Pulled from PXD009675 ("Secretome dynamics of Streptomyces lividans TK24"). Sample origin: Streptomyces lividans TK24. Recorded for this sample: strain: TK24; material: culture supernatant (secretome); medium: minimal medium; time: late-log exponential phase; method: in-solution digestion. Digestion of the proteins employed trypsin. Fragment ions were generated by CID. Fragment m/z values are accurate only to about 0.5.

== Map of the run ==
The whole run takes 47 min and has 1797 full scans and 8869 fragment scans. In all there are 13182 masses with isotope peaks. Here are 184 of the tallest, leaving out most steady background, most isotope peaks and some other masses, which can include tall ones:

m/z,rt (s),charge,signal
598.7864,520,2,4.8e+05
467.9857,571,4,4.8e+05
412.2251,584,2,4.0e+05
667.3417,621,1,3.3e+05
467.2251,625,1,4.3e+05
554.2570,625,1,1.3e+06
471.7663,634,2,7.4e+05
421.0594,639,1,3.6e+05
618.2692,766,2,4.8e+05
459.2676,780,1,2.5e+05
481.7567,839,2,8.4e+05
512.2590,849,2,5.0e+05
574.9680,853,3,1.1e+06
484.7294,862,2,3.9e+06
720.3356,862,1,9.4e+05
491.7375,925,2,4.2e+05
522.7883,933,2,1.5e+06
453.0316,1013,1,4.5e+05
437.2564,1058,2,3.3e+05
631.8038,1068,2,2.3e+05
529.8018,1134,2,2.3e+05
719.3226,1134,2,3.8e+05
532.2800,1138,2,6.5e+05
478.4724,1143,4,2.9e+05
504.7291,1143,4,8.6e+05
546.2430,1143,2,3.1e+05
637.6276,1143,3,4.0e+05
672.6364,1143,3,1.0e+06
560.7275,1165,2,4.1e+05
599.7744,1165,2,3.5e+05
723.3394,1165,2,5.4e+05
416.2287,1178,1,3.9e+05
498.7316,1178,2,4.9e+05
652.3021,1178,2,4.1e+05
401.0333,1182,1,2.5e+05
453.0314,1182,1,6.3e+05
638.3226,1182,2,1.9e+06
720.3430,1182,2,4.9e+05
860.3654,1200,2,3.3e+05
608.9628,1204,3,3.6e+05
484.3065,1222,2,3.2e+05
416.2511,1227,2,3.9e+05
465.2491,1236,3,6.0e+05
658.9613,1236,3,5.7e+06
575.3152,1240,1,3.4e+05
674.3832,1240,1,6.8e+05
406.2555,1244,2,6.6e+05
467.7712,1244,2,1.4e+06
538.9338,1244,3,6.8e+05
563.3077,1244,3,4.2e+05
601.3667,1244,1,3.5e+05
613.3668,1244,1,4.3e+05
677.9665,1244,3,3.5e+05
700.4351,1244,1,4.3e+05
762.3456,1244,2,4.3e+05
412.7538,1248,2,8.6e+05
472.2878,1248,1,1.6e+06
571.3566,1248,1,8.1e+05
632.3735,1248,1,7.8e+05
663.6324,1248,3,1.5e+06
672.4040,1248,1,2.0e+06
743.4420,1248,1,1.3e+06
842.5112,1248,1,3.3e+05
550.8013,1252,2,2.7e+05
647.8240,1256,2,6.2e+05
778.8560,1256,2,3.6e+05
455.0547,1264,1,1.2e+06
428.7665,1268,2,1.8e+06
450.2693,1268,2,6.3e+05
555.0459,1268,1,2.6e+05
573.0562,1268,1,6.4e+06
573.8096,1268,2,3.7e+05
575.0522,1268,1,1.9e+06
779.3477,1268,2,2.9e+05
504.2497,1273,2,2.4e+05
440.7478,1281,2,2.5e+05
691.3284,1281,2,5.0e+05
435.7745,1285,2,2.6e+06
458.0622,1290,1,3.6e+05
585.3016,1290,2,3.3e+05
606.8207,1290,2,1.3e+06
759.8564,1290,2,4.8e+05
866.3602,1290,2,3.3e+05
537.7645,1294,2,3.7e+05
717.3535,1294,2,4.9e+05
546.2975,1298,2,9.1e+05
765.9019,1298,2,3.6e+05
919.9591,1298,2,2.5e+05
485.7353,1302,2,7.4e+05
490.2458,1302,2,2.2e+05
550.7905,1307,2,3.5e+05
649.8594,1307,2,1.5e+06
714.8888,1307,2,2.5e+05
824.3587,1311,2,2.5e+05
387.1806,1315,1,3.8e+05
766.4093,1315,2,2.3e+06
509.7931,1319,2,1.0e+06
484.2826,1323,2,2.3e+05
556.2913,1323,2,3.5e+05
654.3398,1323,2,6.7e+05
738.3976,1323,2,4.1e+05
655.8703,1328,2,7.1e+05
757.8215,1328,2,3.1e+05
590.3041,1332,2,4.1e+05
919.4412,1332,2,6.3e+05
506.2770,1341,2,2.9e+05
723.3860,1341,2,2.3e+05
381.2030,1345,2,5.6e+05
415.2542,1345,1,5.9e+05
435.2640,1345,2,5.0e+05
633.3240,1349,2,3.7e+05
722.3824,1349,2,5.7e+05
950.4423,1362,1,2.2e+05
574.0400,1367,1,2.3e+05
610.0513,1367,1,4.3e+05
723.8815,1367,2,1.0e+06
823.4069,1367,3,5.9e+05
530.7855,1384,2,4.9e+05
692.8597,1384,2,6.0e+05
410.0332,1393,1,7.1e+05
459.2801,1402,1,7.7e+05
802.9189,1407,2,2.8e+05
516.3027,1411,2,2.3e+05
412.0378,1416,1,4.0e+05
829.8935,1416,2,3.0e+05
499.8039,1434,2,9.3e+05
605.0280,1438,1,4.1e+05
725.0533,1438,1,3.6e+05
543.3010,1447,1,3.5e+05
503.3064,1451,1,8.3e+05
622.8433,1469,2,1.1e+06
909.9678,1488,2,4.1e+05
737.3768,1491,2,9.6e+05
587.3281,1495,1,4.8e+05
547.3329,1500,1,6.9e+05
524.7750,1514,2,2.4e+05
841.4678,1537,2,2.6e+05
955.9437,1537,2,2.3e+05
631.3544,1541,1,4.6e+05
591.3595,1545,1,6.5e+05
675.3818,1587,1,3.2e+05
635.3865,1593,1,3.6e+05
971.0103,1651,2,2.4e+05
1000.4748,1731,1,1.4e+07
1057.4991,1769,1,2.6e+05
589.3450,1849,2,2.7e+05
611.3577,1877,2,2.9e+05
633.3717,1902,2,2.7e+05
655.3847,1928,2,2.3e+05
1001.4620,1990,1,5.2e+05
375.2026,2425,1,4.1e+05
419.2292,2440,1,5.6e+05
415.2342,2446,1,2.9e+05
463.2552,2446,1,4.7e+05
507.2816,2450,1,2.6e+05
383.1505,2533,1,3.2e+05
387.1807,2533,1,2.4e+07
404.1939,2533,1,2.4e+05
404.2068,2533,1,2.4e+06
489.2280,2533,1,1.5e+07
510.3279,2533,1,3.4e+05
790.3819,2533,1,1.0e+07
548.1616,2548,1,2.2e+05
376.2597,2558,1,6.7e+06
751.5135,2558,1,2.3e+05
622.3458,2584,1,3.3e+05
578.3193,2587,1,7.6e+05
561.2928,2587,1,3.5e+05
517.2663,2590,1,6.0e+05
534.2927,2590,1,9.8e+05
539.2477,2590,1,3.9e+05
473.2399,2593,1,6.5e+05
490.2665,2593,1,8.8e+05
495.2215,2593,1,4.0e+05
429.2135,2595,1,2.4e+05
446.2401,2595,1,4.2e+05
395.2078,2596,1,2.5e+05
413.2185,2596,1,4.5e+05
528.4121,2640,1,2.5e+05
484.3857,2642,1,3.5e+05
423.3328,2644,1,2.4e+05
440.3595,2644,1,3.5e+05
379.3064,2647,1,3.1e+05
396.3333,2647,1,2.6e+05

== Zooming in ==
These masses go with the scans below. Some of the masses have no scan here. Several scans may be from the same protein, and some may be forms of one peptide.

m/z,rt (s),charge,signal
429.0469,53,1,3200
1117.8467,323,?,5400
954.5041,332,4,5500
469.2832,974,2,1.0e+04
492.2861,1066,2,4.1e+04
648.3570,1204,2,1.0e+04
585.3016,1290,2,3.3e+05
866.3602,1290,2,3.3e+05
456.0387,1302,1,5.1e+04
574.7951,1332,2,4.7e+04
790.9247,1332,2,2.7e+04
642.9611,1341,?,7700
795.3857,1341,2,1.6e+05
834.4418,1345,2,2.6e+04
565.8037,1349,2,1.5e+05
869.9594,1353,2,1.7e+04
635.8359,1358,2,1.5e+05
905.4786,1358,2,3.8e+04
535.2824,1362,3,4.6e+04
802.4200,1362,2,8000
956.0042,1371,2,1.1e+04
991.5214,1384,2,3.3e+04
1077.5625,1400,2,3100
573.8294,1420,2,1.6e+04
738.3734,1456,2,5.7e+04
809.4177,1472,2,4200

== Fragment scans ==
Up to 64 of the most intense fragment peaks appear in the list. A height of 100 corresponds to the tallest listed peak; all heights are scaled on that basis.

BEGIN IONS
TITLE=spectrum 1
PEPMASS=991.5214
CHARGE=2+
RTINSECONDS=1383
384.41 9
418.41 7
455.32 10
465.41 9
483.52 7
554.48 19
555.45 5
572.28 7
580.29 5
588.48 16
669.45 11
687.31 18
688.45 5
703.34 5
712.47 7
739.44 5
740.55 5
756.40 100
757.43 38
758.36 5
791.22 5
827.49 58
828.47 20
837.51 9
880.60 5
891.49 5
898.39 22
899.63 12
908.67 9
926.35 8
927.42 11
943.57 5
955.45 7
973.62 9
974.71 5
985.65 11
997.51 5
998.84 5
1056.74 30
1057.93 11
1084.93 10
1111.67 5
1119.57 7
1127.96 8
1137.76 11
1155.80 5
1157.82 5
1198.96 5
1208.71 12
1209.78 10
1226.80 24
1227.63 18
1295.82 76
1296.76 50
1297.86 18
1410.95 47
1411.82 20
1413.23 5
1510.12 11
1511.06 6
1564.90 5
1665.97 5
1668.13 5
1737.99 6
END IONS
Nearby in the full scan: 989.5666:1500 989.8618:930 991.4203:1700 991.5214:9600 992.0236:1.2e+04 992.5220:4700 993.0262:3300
Interpreted peaks: 418.41 y4, 588.48 y6, 756.40 y8, 827.49 y9, 898.39 y10, 985.65 y11, 1056.74 y12, 1127.96 y13, 1295.82 y15, 1410.95 y16, 1510.12 y17, 791.22 y18++, 1668.13 y19, 572.28 b7, 687.31 b8, 926.35 b11, 997.51 b12, 1155.80 b14, 1226.80 b15, 1564.90 b19, 1665.97 b20, 739.44 y8-NH3, 880.60 y10-H2O, 384.41 b5-H2O, 455.32 b6-H2O, 554.48 b7-H2O, 669.45 b8-H2O, 837.51 b10-H2O, 908.67 b11-H2O, 1137.76 b14-H2O, 1208.71 b15-H2O, 555.45 b7-H2O M+1, 688.45 b8 M+1, 757.43 y8 M+1, 828.47 y9 M+1, 1057.93 y12 M+1, 1209.78 b15-H2O M+1, 1227.63 b15 M+1, 1296.76 y15 M+1, 1411.82 y16 M+1, 1511.06 y17 M+1
Candidate: ATAASAVDPAAASAAPAGLTAAR
Confidence: 99%
Protein: NlpC/P60 domain-containing protein (SLIV_14975, A0ABM5R148)

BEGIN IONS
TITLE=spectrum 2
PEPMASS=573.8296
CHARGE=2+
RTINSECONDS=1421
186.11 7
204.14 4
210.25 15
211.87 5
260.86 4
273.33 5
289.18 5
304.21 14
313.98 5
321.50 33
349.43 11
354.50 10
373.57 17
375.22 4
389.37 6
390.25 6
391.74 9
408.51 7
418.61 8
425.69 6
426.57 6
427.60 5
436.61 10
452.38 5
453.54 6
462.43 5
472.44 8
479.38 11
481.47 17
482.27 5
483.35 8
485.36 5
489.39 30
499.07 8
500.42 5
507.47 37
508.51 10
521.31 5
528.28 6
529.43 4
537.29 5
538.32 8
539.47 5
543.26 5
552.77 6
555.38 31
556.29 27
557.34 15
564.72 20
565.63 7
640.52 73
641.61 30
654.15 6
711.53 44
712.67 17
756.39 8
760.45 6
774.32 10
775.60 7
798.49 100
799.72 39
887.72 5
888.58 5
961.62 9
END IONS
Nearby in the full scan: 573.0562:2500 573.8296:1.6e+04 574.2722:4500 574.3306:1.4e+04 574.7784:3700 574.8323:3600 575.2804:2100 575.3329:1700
Interpreted peaks: 373.57 y3, 472.44 y4, 543.26 y5, 640.52 y6, 711.53 y7, 798.49 y8, 961.62 y9, 481.47 y9++, 186.11 b3, 349.43 b4, 507.47 b6, 774.32 b9, 887.72 b10, 489.39 b6-H2O, 756.39 b9-H2O, 564.72 p-H2O++, 508.51 b6 M+1, 641.61 y6 M+1, 712.67 y7 M+1
Candidate: GGAYSAPAVLLK
Confidence: 99%
Protein: DUF2510 domain-containing protein (SLIV_05035, A0ABM5QVU3)

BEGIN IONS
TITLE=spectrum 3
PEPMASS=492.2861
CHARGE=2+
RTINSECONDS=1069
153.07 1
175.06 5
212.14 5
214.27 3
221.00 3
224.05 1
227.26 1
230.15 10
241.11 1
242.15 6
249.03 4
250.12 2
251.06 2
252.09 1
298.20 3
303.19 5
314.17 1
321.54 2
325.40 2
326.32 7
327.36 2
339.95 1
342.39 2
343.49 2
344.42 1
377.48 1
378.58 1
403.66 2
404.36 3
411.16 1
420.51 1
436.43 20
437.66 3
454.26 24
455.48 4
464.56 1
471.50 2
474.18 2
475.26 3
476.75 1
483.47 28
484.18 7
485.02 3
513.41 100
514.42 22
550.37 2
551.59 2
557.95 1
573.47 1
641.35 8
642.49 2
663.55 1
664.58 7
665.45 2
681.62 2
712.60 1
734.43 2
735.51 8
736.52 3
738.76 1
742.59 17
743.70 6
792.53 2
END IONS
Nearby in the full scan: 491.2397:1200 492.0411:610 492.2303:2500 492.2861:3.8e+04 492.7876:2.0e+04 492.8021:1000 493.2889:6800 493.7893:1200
Interpreted peaks: 175.06 y1, 303.19 y2, 513.41 y4, 641.35 y5, 742.59 y6, 242.15 b2, 326.32 b3-NH3, 454.26 b4-NH3, 214.27 a2, 483.47 p-H2O++, 514.42 y4 M+1, 642.49 y5 M+1, 743.70 y6 M+1
Candidate: QLTQPLQR
Confidence: 98%
Protein: Fe/B12 periplasmic-binding domain-containing protein (SLIV_23775, A0ABM5R5R1)

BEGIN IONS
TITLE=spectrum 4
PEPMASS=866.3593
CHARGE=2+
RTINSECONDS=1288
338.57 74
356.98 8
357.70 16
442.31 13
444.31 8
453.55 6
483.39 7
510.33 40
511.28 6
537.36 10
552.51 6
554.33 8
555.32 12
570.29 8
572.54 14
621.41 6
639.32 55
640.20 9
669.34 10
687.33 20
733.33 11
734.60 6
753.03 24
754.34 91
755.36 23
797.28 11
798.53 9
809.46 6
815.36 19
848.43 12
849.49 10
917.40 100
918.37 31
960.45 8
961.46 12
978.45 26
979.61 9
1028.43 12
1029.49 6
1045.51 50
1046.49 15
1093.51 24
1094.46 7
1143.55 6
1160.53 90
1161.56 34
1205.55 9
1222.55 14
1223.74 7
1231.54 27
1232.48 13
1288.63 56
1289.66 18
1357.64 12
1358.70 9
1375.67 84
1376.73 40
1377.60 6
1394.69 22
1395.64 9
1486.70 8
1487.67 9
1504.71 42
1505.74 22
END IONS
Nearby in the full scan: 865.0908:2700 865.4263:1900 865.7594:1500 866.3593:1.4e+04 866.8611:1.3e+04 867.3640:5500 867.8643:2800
Interpreted peaks: 510.33 y4, 639.32 y5, 754.34 y6, 917.40 y7, 1045.51 y8, 1160.53 y9, 1231.54 y10, 1288.63 y11, 1375.67 y12, 1504.71 y13, 753.03 y13++, 809.46 y14++, 444.31 b4, 687.33 b7, 815.36 b8, 978.45 b9, 1093.51 b10, 1222.55 b11, 1394.69 b13, 621.41 y5-H2O, 1028.43 y8-NH3, 1143.55 y9-NH3, 1357.64 y12-H2O, 1486.70 y13-H2O, 1487.67 y13-NH3, 483.39 b5-H2O, 554.33 b6-H2O, 555.32 b6-NH3, 669.34 b7-H2O, 960.45 b9-H2O, 961.46 b9-NH3, 1205.55 b11-NH3, 511.28 y4 M+1, 640.20 y5 M+1, 755.36 y6 M+1, 918.37 y7 M+1, 979.61 b9 M+1, 1029.49 y8-NH3 M+1, 1046.49 y8 M+1, 1094.46 b10 M+1, 1161.56 y9 M+1, 1223.74 b11 M+1, 1232.48 y10 M+1, 1289.66 y11 M+1, 1358.70 y12-H2O M+1, 1376.73 y12 M+1, 1395.64 b13 M+1, 1505.74 y13 M+1
Candidate: NIESGADQYDEGDYR
Confidence: 99%
Protein: Spore-associated protein A (sapA, A0ABN4EFK4)

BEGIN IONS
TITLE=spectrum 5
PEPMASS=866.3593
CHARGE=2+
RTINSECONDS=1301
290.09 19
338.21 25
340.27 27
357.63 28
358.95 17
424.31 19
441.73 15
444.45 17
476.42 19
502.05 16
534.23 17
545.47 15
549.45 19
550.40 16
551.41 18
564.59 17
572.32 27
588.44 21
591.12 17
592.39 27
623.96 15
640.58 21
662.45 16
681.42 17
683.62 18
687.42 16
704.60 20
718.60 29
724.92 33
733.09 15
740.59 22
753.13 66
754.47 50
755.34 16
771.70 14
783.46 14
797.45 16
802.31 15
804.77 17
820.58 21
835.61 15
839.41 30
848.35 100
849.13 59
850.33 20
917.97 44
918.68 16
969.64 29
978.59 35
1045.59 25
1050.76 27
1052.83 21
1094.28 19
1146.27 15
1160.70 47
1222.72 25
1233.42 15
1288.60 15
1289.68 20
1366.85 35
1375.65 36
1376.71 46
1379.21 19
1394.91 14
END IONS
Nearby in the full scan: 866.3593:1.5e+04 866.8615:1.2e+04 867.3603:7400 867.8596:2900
The same precursor as scan 4 and at about the same time. Recurring here: that scan's b9, b11, y6, y8, y9, y11, y12 and y13++.
Interpreted peaks: 338.21 y2, 754.47 y6, 1045.59 y8, 1160.70 y9, 1288.60 y11, 1375.65 y12, 753.13 y13++, 444.45 b4, 572.32 b6, 687.42 b7, 978.59 b9, 1222.72 b11, 340.27 b3-NH3, 797.45 b8-H2O, 1376.71 b13-H2O, 755.34 y6 M+1
Candidate: NIESGADQYDEGDYR
Confidence: 99%
Protein: Spore-associated protein A (sapA, A0ABN4EFK4)

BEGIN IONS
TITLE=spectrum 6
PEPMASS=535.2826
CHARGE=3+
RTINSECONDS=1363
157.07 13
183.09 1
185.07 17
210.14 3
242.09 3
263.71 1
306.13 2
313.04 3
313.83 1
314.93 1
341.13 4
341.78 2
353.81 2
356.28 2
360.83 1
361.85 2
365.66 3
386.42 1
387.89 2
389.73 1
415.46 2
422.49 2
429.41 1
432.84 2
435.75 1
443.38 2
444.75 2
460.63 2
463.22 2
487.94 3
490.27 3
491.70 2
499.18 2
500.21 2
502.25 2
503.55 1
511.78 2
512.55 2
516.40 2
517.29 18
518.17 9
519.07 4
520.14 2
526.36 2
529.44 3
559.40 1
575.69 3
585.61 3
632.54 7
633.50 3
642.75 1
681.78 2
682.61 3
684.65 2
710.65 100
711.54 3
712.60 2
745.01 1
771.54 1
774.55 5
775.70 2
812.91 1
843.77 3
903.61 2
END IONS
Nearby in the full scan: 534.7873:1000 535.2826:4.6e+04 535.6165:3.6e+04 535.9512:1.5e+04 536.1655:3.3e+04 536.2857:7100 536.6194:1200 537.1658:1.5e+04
Interpreted peaks: 632.54 y11++, 710.65 y13++, 185.07 b2, 242.09 b3, 341.13 b4, 157.07 a2
Candidate: ALGVNFVEPSEDAKK
Confidence: 95%
Protein: Fe/B12 periplasmic-binding domain-containing protein (SLIV_23775, A0ABM5R5R1)

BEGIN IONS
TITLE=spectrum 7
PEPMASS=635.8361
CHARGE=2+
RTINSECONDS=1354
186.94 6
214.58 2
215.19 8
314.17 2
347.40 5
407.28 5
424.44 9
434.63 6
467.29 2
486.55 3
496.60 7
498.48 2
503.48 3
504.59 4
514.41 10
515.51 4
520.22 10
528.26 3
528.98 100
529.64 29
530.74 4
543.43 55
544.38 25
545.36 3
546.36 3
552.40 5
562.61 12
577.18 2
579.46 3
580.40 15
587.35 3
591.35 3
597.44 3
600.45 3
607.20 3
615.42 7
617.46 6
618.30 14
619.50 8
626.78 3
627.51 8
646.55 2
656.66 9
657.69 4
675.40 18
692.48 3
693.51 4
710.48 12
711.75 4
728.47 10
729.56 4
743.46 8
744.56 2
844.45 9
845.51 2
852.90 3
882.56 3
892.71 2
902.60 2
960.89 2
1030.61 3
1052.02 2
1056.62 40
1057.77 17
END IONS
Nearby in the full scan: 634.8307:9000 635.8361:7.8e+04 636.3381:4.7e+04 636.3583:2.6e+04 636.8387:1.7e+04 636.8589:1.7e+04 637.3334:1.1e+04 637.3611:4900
Interpreted peaks: 543.43 y5, 743.46 y7, 844.45 y8, 1056.62 y10, 528.98 y10++, 215.19 b2, 528.26 b5, 615.42 b6, 728.47 b7, 597.44 b6-H2O, 710.48 b7-H2O, 587.35 a6, 544.38 y5 M+1, 729.56 b7 M+1, 744.56 y7 M+1, 845.51 y8 M+1, 1057.77 y10 M+1
Candidate: TLPDTSLPVGDR
Confidence: 99%
Protein: NlpC/P60 domain-containing protein (SLIV_14975, A0ABM5R148)

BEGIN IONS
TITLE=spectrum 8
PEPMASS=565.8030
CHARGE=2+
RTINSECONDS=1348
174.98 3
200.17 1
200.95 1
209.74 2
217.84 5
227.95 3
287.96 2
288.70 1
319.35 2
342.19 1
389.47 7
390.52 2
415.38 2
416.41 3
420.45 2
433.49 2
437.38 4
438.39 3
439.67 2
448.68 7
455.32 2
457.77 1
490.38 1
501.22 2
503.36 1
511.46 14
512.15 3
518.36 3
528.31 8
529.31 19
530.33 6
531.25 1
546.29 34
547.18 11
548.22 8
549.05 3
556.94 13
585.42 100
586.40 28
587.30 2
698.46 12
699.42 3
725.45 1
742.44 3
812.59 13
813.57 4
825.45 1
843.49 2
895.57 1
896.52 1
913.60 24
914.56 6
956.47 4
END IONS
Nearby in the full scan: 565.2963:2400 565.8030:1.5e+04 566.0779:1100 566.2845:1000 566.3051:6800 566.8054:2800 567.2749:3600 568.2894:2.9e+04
Interpreted peaks: 389.47 y3, 585.42 y5, 698.46 y6, 812.59 y7, 913.60 y8, 546.29 b5, 742.44 b7, 843.49 b8, 956.47 b9, 528.31 b5-H2O, 529.31 b5-NH3, 518.36 a5, 556.94 p-H2O++, 390.52 y3 M+1, 530.33 b5-NH3 M+1, 547.18 b5 M+1, 586.40 y5 M+1, 699.42 y6 M+1, 813.57 y7 M+1, 914.56 y8 M+1
Candidate: GC[Carbamidomethyl]TNLPVTLR
Confidence: 99%
Protein: NlpC/P60 domain-containing protein (SLIV_14975, A0ABM5R148)

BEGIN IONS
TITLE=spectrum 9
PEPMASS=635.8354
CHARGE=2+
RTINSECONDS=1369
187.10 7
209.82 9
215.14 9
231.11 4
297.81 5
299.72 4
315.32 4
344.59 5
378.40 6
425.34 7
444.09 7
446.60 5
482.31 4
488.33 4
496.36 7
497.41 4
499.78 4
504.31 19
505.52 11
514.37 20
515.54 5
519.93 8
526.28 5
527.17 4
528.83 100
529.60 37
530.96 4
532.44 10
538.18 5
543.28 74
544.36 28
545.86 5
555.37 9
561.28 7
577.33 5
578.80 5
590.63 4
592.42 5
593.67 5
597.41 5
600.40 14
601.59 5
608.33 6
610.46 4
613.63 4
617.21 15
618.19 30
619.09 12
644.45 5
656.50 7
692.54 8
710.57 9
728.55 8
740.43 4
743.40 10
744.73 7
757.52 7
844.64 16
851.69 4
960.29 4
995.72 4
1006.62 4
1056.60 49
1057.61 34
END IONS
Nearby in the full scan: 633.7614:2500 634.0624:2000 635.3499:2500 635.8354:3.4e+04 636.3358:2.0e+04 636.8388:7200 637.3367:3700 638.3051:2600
The same precursor as scan 7 and at about the same time. Recurring here: scan 7's b2, b7, y5, y7, y8, y10 and y10++.
Interpreted peaks: 543.28 y5, 656.50 y6, 743.40 y7, 844.64 y8, 1056.60 y10, 528.83 y10++, 215.14 b2, 728.55 b7, 526.28 y5-NH3, 597.41 b6-H2O, 187.10 a2, 544.36 y5 M+1, 1057.61 y10 M+1
Candidate: TLPDTSLPVGDR
Confidence: 98%
Protein: NlpC/P60 domain-containing protein (SLIV_14975, A0ABM5R148)

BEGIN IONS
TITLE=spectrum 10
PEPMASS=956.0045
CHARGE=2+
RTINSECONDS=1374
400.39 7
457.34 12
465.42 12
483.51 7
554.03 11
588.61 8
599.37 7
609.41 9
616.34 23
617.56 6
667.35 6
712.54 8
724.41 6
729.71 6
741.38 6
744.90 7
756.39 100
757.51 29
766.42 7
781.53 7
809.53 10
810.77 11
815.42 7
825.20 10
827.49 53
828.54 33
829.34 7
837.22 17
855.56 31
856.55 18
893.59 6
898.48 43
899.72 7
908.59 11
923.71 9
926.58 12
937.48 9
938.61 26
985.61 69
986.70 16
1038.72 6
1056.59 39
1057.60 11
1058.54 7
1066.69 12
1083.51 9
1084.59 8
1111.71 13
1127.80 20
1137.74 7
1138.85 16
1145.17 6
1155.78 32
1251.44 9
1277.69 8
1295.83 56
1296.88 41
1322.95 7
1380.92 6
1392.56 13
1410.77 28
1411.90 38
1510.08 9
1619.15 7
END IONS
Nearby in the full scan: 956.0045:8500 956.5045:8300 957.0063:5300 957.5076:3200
Relative to scan 1, the neutral mass is about 71.03 Da lighter. Shared peaks include that scan's y9, y10, y11, y12, y13, y15, y16 and y17. Shifted by that mass: that scan's b8 to 616.34 (b7 here), b11 to 855.56 (b10 here), b12 to 926.58 (b11 here), b15 to 1155.78 (b14 here).
Interpreted peaks: 756.39 y8, 827.49 y9, 898.48 y10, 985.61 y11, 1056.59 y12, 1127.80 y13, 1295.83 y15, 1410.77 y16, 1510.08 y17, 616.34 b7, 855.56 b10, 926.58 b11, 1155.78 b14, 1380.92 b17, 400.39 y4-H2O, 809.53 y9-H2O, 1038.72 y12-H2O, 1277.69 y15-H2O, 483.51 b6-H2O, 599.37 b7-NH3, 766.42 b9-H2O, 908.59 b11-H2O, 1066.69 b13-H2O, 1137.74 b14-H2O, 757.51 y8 M+1, 828.54 y9 M+1, 856.55 b10 M+1, 986.70 y11 M+1, 1057.60 y12 M+1, 1296.88 y15 M+1
Candidate: TAASAVDPAAASAAPAGLTAAR
Confidence: 99%
Protein: NlpC/P60 domain-containing protein (SLIV_14975, A0ABM5R148)

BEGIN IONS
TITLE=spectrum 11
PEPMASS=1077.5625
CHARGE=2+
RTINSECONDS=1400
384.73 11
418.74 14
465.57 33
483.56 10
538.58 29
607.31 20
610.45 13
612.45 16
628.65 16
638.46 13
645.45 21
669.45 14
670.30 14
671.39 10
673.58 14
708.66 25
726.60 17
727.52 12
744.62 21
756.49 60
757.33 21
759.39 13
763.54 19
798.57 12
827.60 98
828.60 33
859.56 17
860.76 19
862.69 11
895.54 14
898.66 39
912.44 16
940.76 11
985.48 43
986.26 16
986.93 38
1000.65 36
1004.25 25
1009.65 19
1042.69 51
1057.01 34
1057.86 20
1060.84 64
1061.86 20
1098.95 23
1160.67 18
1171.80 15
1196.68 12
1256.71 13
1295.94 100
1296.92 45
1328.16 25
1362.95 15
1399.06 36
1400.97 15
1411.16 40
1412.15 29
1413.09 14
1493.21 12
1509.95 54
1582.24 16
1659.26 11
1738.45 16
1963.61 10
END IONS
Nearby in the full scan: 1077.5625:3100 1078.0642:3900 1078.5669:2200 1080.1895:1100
Relative to scan 1, this peptide measures about 172.08 Da heavier. Shared peaks include scan 1's y8, y9, y10, y11, y12, y15, y16 and y17. Shifted by that mass: scan 1's b7 to 744.62 (b9 here), b8 to 859.56 (b10 here), b15 to 1399.06 (b17 here).
Interpreted peaks: 756.49 y8, 827.60 y9, 898.66 y10, 985.48 y11, 1057.01 y12, 1295.94 y15, 1411.16 y16, 1509.95 y17, 645.45 b8, 744.62 b9, 859.56 b10, 1098.95 b13, 1256.71 b15, 1399.06 b17, 726.60 b9-H2O, 1009.65 b12-H2O, 757.33 y8 M+1, 828.60 y9 M+1, 1057.86 y12 M+1, 1296.92 y15 M+1, 1412.15 y16 M+1
Candidate: ATATAASAVDPAAASAAPAGLTAAR
Confidence: 90%
Protein: NlpC/P60 domain-containing protein (SLIV_14975, A0ABM5R148)

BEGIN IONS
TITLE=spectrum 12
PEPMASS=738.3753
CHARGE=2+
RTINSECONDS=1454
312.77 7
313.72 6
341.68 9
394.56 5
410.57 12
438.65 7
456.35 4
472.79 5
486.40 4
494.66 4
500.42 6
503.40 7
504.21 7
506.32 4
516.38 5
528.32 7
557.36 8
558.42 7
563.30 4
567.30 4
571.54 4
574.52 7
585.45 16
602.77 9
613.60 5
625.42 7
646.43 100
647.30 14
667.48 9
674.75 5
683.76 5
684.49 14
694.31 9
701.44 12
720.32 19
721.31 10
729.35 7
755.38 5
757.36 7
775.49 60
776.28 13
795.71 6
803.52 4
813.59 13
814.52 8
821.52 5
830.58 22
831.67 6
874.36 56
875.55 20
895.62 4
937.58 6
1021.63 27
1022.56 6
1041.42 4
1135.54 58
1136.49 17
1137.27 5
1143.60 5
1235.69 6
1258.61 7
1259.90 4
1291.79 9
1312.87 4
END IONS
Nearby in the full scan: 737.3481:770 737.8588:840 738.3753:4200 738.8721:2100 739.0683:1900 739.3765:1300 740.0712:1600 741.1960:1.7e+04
Interpreted peaks: 646.43 y6, 775.49 y7, 874.36 y8, 1021.63 y9, 1135.54 y10, 1291.79 y12, 701.44 b7, 830.58 b8, 1143.60 b11, 1258.61 b12, 757.36 y7-H2O, 585.45 b6-NH3, 684.49 b7-NH3, 813.59 b8-NH3, 1312.87 b13-NH3, 574.52 a6, 647.30 y6 M+1, 814.52 b8-NH3 M+1, 831.67 b8 M+1, 875.55 y8 M+1, 1022.56 y9 M+1, 1136.49 y10 M+1
Candidate: ALGVNFVEPSEDAK
Confidence: 99%
Protein: Fe/B12 periplasmic-binding domain-containing protein (SLIV_23775, A0ABM5R5R1)

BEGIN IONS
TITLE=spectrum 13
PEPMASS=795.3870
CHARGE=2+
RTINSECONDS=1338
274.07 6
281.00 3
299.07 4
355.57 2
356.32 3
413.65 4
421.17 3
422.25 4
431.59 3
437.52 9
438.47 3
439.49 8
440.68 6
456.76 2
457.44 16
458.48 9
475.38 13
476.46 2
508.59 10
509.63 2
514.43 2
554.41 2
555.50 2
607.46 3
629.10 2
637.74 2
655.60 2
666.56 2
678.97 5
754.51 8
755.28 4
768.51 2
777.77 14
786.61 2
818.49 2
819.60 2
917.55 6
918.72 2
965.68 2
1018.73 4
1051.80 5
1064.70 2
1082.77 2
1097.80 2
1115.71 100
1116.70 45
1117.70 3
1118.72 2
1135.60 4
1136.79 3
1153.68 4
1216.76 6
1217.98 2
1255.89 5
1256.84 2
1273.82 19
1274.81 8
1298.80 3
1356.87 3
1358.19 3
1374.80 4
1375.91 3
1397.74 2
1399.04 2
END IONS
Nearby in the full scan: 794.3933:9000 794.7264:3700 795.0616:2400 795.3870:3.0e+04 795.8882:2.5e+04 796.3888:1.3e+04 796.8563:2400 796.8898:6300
Interpreted peaks: 437.52 y3, 508.59 y4, 607.46 y5, 754.51 y6, 917.55 y7, 1018.73 y8, 1115.71 y9, 1216.76 y10, 1273.82 y11, 1374.80 y12, 475.38 b5, 1153.68 b11, 1356.87 y12-H2O, 356.32 b4-H2O, 457.44 b5-H2O, 554.41 b6-H2O, 818.49 b8-H2O, 819.60 b8-NH3, 1064.70 b10-H2O, 1135.60 b11-H2O, 1298.80 b12-H2O, 1397.74 b13-H2O, 786.61 p-H2O++, 438.47 y3 M+1, 476.46 b5 M+1, 509.63 y4 M+1, 918.72 y7 M+1, 1116.70 y9 M+1, 1274.81 y11 M+1, 1375.91 y12 M+1
Candidate: NTTGTPTYM[Oxidation]VAYVR
Confidence: 99%
Protein: Spore-associated protein A (sapA, A0ABN4EFK4)

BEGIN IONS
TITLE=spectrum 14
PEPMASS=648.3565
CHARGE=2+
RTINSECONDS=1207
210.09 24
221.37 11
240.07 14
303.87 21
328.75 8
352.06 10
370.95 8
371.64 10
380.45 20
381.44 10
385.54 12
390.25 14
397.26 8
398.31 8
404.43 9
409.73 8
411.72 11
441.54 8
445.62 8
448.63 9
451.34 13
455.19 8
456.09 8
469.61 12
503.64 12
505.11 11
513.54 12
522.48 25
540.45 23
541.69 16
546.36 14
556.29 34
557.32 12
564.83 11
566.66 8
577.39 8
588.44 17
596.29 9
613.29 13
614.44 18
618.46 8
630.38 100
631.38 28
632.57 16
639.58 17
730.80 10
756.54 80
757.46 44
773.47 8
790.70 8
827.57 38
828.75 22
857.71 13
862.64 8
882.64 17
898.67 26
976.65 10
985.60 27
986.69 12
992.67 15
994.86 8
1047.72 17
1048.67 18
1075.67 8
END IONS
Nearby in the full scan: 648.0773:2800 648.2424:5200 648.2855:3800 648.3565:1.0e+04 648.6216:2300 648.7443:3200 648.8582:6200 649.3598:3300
Compared with scan 10, the neutral mass is about 615.30 Da lighter. The peaks in common include that scan's y8, y9, y10 and y11. Shifted by that mass: scan 10's b14 to 540.45 (b7 here).
Interpreted peaks: 588.44 y6, 756.54 y8, 827.57 y9, 898.67 y10, 985.60 y11, 398.31 b5, 540.45 b7, 451.34 b6-H2O, 639.58 p-H2O++, 757.46 y8 M+1, 828.75 y9 M+1, 986.69 y11 M+1
Candidate: PAAASAAPAGLTAAR
Confidence: 85%
Protein: NlpC/P60 domain-containing protein (SLIV_14975, A0ABM5R148)

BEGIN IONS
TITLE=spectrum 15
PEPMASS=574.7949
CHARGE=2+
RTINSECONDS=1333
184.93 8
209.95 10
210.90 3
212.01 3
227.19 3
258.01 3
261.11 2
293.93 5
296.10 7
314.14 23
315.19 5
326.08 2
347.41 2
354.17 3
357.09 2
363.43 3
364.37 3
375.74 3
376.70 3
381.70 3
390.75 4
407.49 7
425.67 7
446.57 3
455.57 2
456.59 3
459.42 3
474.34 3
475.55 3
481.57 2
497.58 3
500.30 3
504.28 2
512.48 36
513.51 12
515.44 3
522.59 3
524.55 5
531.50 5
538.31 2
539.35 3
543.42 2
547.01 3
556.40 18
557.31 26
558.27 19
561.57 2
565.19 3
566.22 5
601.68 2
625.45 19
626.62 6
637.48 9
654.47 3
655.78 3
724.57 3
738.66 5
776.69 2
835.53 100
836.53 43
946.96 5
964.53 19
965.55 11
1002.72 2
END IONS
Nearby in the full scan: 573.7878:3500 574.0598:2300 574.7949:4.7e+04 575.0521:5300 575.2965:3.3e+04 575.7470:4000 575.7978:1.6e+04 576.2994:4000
Interpreted peaks: 512.48 y4, 625.45 y5, 738.66 y6, 835.53 y7, 964.53 y8, 184.93 b2, 314.14 b3, 524.55 b5, 637.48 b6, 724.57 b7, 1002.72 b9, 296.10 b3-H2O, 513.51 y4 M+1, 626.62 y5 M+1, 836.53 y7 M+1, 965.55 y8 M+1
Candidate: SPEPILSYDK
Confidence: 99%
Protein: Fe/B12 periplasmic-binding domain-containing protein (SLIV_23775, A0ABM5R5R1)

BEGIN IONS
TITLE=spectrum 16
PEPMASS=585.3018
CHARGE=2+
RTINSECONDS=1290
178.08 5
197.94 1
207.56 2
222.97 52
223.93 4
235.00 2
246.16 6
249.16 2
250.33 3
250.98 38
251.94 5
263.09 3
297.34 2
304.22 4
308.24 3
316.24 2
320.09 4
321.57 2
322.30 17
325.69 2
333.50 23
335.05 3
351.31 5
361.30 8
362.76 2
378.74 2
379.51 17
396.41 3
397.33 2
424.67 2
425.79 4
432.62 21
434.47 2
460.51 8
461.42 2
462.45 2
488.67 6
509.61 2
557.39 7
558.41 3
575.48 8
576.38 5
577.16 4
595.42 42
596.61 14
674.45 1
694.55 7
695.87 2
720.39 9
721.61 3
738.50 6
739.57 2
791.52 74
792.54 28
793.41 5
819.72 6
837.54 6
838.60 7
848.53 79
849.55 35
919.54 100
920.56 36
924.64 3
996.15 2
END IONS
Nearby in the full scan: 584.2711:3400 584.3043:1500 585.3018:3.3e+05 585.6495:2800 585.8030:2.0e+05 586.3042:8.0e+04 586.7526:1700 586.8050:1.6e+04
Interpreted peaks: 246.16 y2, 333.50 y3, 432.62 y4, 595.42 y5, 694.55 y6, 791.52 y7, 396.41 y7++, 848.53 y8, 919.54 y9, 460.51 y9++, 250.98 b2, 322.30 b3, 379.51 b4, 575.48 b6, 738.50 b7, 837.54 b8, 924.64 b9, 304.22 b3-H2O, 361.30 b4-H2O, 557.39 b6-H2O, 720.39 b7-H2O, 222.97 a2, 351.31 a4, 558.41 b6-H2O M+1, 596.61 y5 M+1, 739.57 b7 M+1, 792.54 y7 M+1, 849.55 y8 M+1, 920.56 y9 M+1
Candidate: SYAGPVYVSAR
Confidence: 99%
Protein: Spore-associated protein A (sapA, A0ABN4EFK4)

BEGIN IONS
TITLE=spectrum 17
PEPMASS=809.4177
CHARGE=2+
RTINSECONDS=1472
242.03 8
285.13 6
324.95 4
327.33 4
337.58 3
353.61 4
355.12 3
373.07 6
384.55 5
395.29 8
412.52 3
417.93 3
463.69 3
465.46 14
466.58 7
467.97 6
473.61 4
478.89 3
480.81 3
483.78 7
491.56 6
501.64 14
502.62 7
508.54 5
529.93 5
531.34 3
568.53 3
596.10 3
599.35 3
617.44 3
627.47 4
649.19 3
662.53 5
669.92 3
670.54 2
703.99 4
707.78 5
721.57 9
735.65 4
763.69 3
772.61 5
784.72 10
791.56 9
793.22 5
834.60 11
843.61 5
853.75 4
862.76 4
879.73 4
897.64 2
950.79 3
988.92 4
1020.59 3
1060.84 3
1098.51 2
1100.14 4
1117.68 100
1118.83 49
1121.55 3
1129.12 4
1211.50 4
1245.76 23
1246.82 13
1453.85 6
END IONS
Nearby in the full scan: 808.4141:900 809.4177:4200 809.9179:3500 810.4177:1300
Interpreted peaks: 491.56 y4, 721.57 y6, 834.60 y7, 417.93 y7++, 1020.59 y9, 1117.68 y10, 1245.76 y11, 501.64 b5, 784.72 b8, 897.64 b9, 879.73 b9-H2O, 1453.85 b14-H2O, 1118.83 y10 M+1, 1246.82 y11 M+1
Candidate: ASTIQPADITEGTWK
Confidence: 90%
Protein: Fe/B12 periplasmic-binding domain-containing protein (SLIV_23775, A0ABM5R5R1)

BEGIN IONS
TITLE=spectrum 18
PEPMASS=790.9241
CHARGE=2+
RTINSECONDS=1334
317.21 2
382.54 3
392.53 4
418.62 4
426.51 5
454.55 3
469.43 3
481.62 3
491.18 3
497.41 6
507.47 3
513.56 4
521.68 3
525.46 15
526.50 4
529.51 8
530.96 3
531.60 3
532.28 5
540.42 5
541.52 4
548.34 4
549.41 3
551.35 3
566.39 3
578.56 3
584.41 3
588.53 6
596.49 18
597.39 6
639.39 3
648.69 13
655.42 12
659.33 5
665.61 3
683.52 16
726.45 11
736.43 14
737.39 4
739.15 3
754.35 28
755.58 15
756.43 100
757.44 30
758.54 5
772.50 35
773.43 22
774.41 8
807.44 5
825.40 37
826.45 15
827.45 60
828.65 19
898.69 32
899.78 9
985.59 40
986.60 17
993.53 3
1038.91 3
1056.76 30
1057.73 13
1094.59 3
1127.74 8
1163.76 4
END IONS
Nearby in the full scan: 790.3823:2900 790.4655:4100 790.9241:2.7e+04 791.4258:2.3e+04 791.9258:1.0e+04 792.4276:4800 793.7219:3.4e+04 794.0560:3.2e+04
Compared with scan 14, the neutral mass is about 285.14 Da heavier. Recurring here: scan 14's y6, y8, y9, y10 and y11. Shifted by that mass: that scan's b5 to 683.52 (b8 here), b7 to 825.40 (b10 here).
Interpreted peaks: 317.21 y3, 531.60 y5, 588.53 y6, 659.33 y7, 756.43 y8, 827.45 y9, 898.69 y10, 985.59 y11, 1056.76 y12, 1127.74 y13, 648.69 y15++, 525.46 b6, 596.49 b7, 683.52 b8, 754.35 b9, 825.40 b10, 993.53 b12, 1163.76 b14, 507.47 b6-H2O, 736.43 b9-H2O, 807.44 b10-H2O, 497.41 a6, 655.42 a8, 726.45 a9, 526.50 b6 M+1, 597.39 b7 M+1, 737.39 b9-H2O M+1, 757.44 y8 M+1, 826.45 b10 M+1, 828.65 y9 M+1, 899.78 y10 M+1, 986.60 y11 M+1, 1057.73 y12 M+1
Candidate: AVDPAAASAAPAGLTAAR
Confidence: 99%
Protein: NlpC/P60 domain-containing protein (SLIV_14975, A0ABM5R148)

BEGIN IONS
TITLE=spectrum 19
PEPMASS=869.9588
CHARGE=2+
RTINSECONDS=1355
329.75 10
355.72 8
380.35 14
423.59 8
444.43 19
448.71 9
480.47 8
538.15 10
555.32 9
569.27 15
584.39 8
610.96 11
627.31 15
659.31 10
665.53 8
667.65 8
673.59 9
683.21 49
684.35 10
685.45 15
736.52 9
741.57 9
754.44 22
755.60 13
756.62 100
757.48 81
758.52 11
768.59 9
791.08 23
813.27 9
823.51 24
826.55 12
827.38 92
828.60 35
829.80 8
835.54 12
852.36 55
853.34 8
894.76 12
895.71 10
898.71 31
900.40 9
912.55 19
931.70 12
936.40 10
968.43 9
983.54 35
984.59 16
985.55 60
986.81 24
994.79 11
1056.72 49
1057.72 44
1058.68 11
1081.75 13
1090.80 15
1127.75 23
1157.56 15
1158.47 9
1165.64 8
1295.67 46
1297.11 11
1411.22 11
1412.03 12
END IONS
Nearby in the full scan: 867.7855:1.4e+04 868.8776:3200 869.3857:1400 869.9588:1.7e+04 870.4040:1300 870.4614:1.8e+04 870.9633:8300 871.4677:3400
Compared with scan 18, this peptide measures about 158.07 Da heavier. The peaks in common include scan 18's y7, y8, y9, y10, y11, y12 and y13. Shifted by that mass: scan 18's b6 to 683.21 (b8 here), b7 to 754.44 (b9 here), b9 to 912.55 (b11 here), b10 to 983.54 (b12 here).
Interpreted peaks: 659.31 y7, 756.62 y8, 827.38 y9, 898.71 y10, 985.55 y11, 1056.72 y12, 1127.75 y13, 1295.67 y15, 791.08 y18++, 444.43 b5, 683.21 b8, 754.44 b9, 912.55 b11, 983.54 b12, 665.53 b8-H2O, 736.52 b9-H2O, 823.51 b10-H2O, 584.39 a7, 684.35 b8 M+1, 755.60 b9 M+1, 984.59 b12 M+1
Candidate: ASAVDPAAASAAPAGLTAAR
Confidence: 99%
Protein: NlpC/P60 domain-containing protein (SLIV_14975, A0ABM5R148)

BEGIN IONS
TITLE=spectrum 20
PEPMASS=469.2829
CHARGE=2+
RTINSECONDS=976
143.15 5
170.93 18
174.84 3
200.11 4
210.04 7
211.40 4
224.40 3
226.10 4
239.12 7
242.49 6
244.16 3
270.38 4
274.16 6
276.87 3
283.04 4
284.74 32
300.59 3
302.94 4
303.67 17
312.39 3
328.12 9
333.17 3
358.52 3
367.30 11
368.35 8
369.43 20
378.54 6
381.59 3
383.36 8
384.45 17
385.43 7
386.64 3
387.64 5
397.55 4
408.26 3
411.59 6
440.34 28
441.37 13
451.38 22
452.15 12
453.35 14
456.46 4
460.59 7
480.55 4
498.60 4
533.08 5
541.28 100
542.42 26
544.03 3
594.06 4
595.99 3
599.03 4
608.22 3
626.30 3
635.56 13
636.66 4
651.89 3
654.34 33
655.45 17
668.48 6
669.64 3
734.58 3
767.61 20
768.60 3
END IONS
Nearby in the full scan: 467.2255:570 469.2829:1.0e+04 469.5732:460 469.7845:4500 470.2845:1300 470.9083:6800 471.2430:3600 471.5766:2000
Interpreted peaks: 440.34 y4, 541.28 y5, 654.34 y6, 328.12 y6++, 767.61 y7, 384.45 y7++, 635.56 b6, 143.15 a2, 369.43 a4, 542.42 y5 M+1, 636.66 b6 M+1, 655.45 y6 M+1, 768.60 y7 M+1
Candidate: VALLTHGAR
Confidence: 98%
Protein: NlpC/P60 domain-containing protein (SLIV_14975, A0ABM5R148)

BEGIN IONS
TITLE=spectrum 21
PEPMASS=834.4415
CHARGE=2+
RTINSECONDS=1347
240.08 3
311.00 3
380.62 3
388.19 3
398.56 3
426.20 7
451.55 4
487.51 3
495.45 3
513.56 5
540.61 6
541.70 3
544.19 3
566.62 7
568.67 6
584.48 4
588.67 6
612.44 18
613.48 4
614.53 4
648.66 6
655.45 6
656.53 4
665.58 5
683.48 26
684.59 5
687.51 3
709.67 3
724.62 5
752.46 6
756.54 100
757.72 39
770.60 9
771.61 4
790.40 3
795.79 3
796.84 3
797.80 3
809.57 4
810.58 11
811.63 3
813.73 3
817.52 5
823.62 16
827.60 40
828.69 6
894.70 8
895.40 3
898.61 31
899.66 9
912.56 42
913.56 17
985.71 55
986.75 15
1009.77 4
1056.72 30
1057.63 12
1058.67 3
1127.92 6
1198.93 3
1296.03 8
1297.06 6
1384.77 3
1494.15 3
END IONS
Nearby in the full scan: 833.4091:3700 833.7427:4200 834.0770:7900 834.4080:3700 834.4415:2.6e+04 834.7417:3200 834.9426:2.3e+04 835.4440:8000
Compared with scan 19, the neutral mass is about 71.03 Da lighter. Shared peaks include scan 19's y8, y9, y10, y11, y12 and y15. Moved by the same mass: scan 19's b8 to 612.44 (b7 here), b9 to 683.48 (b8 here), b12 to 912.56 (b11 here).
Interpreted peaks: 756.54 y8, 827.60 y9, 898.61 y10, 985.71 y11, 1056.72 y12, 1198.93 y14, 1296.03 y15, 648.66 y15++, 612.44 b7, 683.48 b8, 770.60 b9, 912.56 b11, 1009.77 b12, 809.57 y9-H2O, 810.58 y9-NH3, 665.58 b8-H2O, 752.46 b9-H2O, 823.62 b10-H2O, 894.70 b11-H2O, 584.48 a7, 655.45 a8, 613.48 b7 M+1, 684.59 b8 M+1, 757.72 y8 M+1, 771.61 b9 M+1, 811.63 y9-NH3 M+1, 828.69 y9 M+1, 899.66 y10 M+1, 913.56 b11 M+1, 986.75 y11 M+1, 1057.63 y12 M+1, 1297.06 y15 M+1
Candidate: SAVDPAAASAAPAGLTAAR
Confidence: 99%
Protein: NlpC/P60 domain-containing protein (SLIV_14975, A0ABM5R148)

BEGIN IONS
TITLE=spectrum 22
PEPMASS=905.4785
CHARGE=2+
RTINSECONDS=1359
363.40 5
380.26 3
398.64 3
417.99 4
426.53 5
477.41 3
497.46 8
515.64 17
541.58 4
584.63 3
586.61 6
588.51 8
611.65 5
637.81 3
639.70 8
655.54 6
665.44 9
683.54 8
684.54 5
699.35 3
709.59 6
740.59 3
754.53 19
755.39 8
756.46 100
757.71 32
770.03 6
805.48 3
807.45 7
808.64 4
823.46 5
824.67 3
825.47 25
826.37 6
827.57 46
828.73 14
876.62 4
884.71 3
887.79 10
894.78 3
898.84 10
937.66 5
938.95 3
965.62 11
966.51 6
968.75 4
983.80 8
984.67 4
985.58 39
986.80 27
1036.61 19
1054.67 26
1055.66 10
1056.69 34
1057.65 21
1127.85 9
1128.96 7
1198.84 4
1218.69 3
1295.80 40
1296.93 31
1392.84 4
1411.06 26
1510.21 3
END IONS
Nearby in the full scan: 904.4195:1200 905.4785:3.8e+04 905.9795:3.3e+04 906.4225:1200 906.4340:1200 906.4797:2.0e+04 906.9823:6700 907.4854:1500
Compared with scan 19, this peptide measures about 71.04 Da heavier. Shared peaks include that scan's y8, y9, y10, y11, y12, y13 and y15. Moved by the same mass: scan 19's b5 to 515.64 (b6 here), b8 to 754.53 (b9 here), b9 to 825.47 (b10 here), b11 to 983.80 (b12 here), b12 to 1054.67 (b13 here).
Interpreted peaks: 588.51 y6, 756.46 y8, 827.57 y9, 898.84 y10, 985.58 y11, 1056.69 y12, 1127.85 y13, 1198.84 y14, 1295.80 y15, 1411.06 y16, 515.64 b6, 683.54 b8, 754.53 b9, 825.47 b10, 983.80 b12, 1054.67 b13, 968.75 y11-NH3, 639.70 y15-H2O++, 497.46 b6-H2O, 665.44 b8-H2O, 807.45 b10-H2O, 894.78 b11-H2O, 965.62 b12-H2O, 1036.61 b13-H2O, 584.63 a7, 655.54 a8, 684.54 b8 M+1, 755.39 b9 M+1, 808.64 b10-H2O M+1, 826.37 b10 M+1, 828.73 y9 M+1, 966.51 b12-H2O M+1, 984.67 b12 M+1, 1055.66 b13 M+1, 1057.65 y12 M+1, 1128.96 y13 M+1, 1296.93 y15 M+1
Candidate: AASAVDPAAASAAPAGLTAAR
Confidence: 99%
Protein: NlpC/P60 domain-containing protein (SLIV_14975, A0ABM5R148)

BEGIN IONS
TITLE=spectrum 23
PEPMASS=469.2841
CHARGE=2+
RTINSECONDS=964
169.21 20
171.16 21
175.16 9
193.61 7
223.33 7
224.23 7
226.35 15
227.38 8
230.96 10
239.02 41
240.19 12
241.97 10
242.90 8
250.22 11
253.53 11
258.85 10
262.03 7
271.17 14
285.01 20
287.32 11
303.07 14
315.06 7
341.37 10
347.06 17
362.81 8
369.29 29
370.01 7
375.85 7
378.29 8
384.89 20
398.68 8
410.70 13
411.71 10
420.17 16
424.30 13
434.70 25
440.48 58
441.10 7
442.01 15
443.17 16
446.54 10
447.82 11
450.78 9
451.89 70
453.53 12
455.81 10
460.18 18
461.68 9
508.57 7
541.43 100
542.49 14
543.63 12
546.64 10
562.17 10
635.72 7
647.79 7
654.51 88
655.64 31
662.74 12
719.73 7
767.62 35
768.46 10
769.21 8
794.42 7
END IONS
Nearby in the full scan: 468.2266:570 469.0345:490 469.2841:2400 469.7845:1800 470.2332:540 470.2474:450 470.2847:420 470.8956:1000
Same precursor as scan 20 and at about the same time. Shared peaks include scan 20's b6, y4, y5, y6 and y7.
Interpreted peaks: 175.16 y1, 440.48 y4, 541.43 y5, 654.51 y6, 767.62 y7, 420.17 y8++, 171.16 b2, 635.72 b6, 542.49 y5 M+1, 655.64 y6 M+1, 768.46 y7 M+1
Candidate: VALLTHGAR
Confidence: 99%
Protein: NlpC/P60 domain-containing protein (SLIV_14975, A0ABM5R148)

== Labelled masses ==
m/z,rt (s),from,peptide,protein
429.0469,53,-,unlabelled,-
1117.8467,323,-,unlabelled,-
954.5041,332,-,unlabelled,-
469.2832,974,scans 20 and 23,VALLTHGAR,NlpC/P60 domain-containing protein (A0ABM5R148)
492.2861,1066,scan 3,QLTQPLQR,Fe/B12 periplasmic-binding domain-containing protein (A0ABM5R5R1)
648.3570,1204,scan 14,PAAASAAPAGLTAAR,NlpC/P60 domain-containing protein (A0ABM5R148)
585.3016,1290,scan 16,SYAGPVYVSAR,sapA
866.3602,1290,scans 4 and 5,NIESGADQYDEGDYR,sapA
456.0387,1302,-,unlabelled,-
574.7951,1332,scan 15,SPEPILSYDK,Fe/B12 periplasmic-binding domain-containing protein (A0ABM5R5R1)
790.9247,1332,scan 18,AVDPAAASAAPAGLTAAR,NlpC/P60 domain-containing protein (A0ABM5R148)
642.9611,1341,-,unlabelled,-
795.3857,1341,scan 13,NTTGTPTYM[Oxidation]VAYVR,sapA
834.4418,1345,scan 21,SAVDPAAASAAPAGLTAAR,NlpC/P60 domain-containing protein (A0ABM5R148)
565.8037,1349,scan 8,GC[Carbamidomethyl]TNLPVTLR,NlpC/P60 domain-containing protein (A0ABM5R148)
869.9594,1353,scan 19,ASAVDPAAASAAPAGLTAAR,NlpC/P60 domain-containing protein (A0ABM5R148)
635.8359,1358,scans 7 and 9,TLPDTSLPVGDR,NlpC/P60 domain-containing protein (A0ABM5R148)
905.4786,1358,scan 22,AASAVDPAAASAAPAGLTAAR,NlpC/P60 domain-containing protein (A0ABM5R148)
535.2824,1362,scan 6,ALGVNFVEPSEDAKK,Fe/B12 periplasmic-binding domain-containing protein (A0ABM5R5R1)
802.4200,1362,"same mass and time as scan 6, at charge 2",ALGVNFVEPSEDAKK,Fe/B12 periplasmic-binding domain-containing protein (A0ABM5R5R1)
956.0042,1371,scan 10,TAASAVDPAAASAAPAGLTAAR,NlpC/P60 domain-containing protein (A0ABM5R148)
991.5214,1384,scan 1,ATAASAVDPAAASAAPAGLTAAR,NlpC/P60 domain-containing protein (A0ABM5R148)
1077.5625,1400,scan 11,ATATAASAVDPAAASAAPAGLTAAR,NlpC/P60 domain-containing protein (A0ABM5R148)
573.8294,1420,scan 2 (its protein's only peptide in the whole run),GGAYSAPAVLLK,DUF2510 domain-containing protein (A0ABM5QVU3) (rests on one peptide)
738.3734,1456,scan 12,ALGVNFVEPSEDAK,Fe/B12 periplasmic-binding domain-containing protein (A0ABM5R5R1)
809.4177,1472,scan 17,ASTIQPADITEGTWK,Fe/B12 periplasmic-binding domain-containing protein (A0ABM5R5R1)

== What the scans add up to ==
- Scans 1, 7, 8, 9, 10, 11, 14, 18, 19, 20, 21, 22 and 23: 11 peptides of NlpC/P60 domain-containing protein (SLIV_14975, A0ABM5R148). These scans cover residues 33-57, 100-108, 133-144 and 320-329 of its 589 residues.
- Scans 3, 6, 12, 15 and 17: 5 peptides of Fe/B12 periplasmic-binding domain-containing protein (SLIV_23775, A0ABM5R5R1). These scans cover residues 175-182, 251-265, 293-307 and 321-330 of its 349 residues.
- Scans 4, 5, 13 and 16: 3 peptides of Spore-associated protein A (sapA, A0ABN4EFK4). These scans cover residues 80-119 of its 158 residues.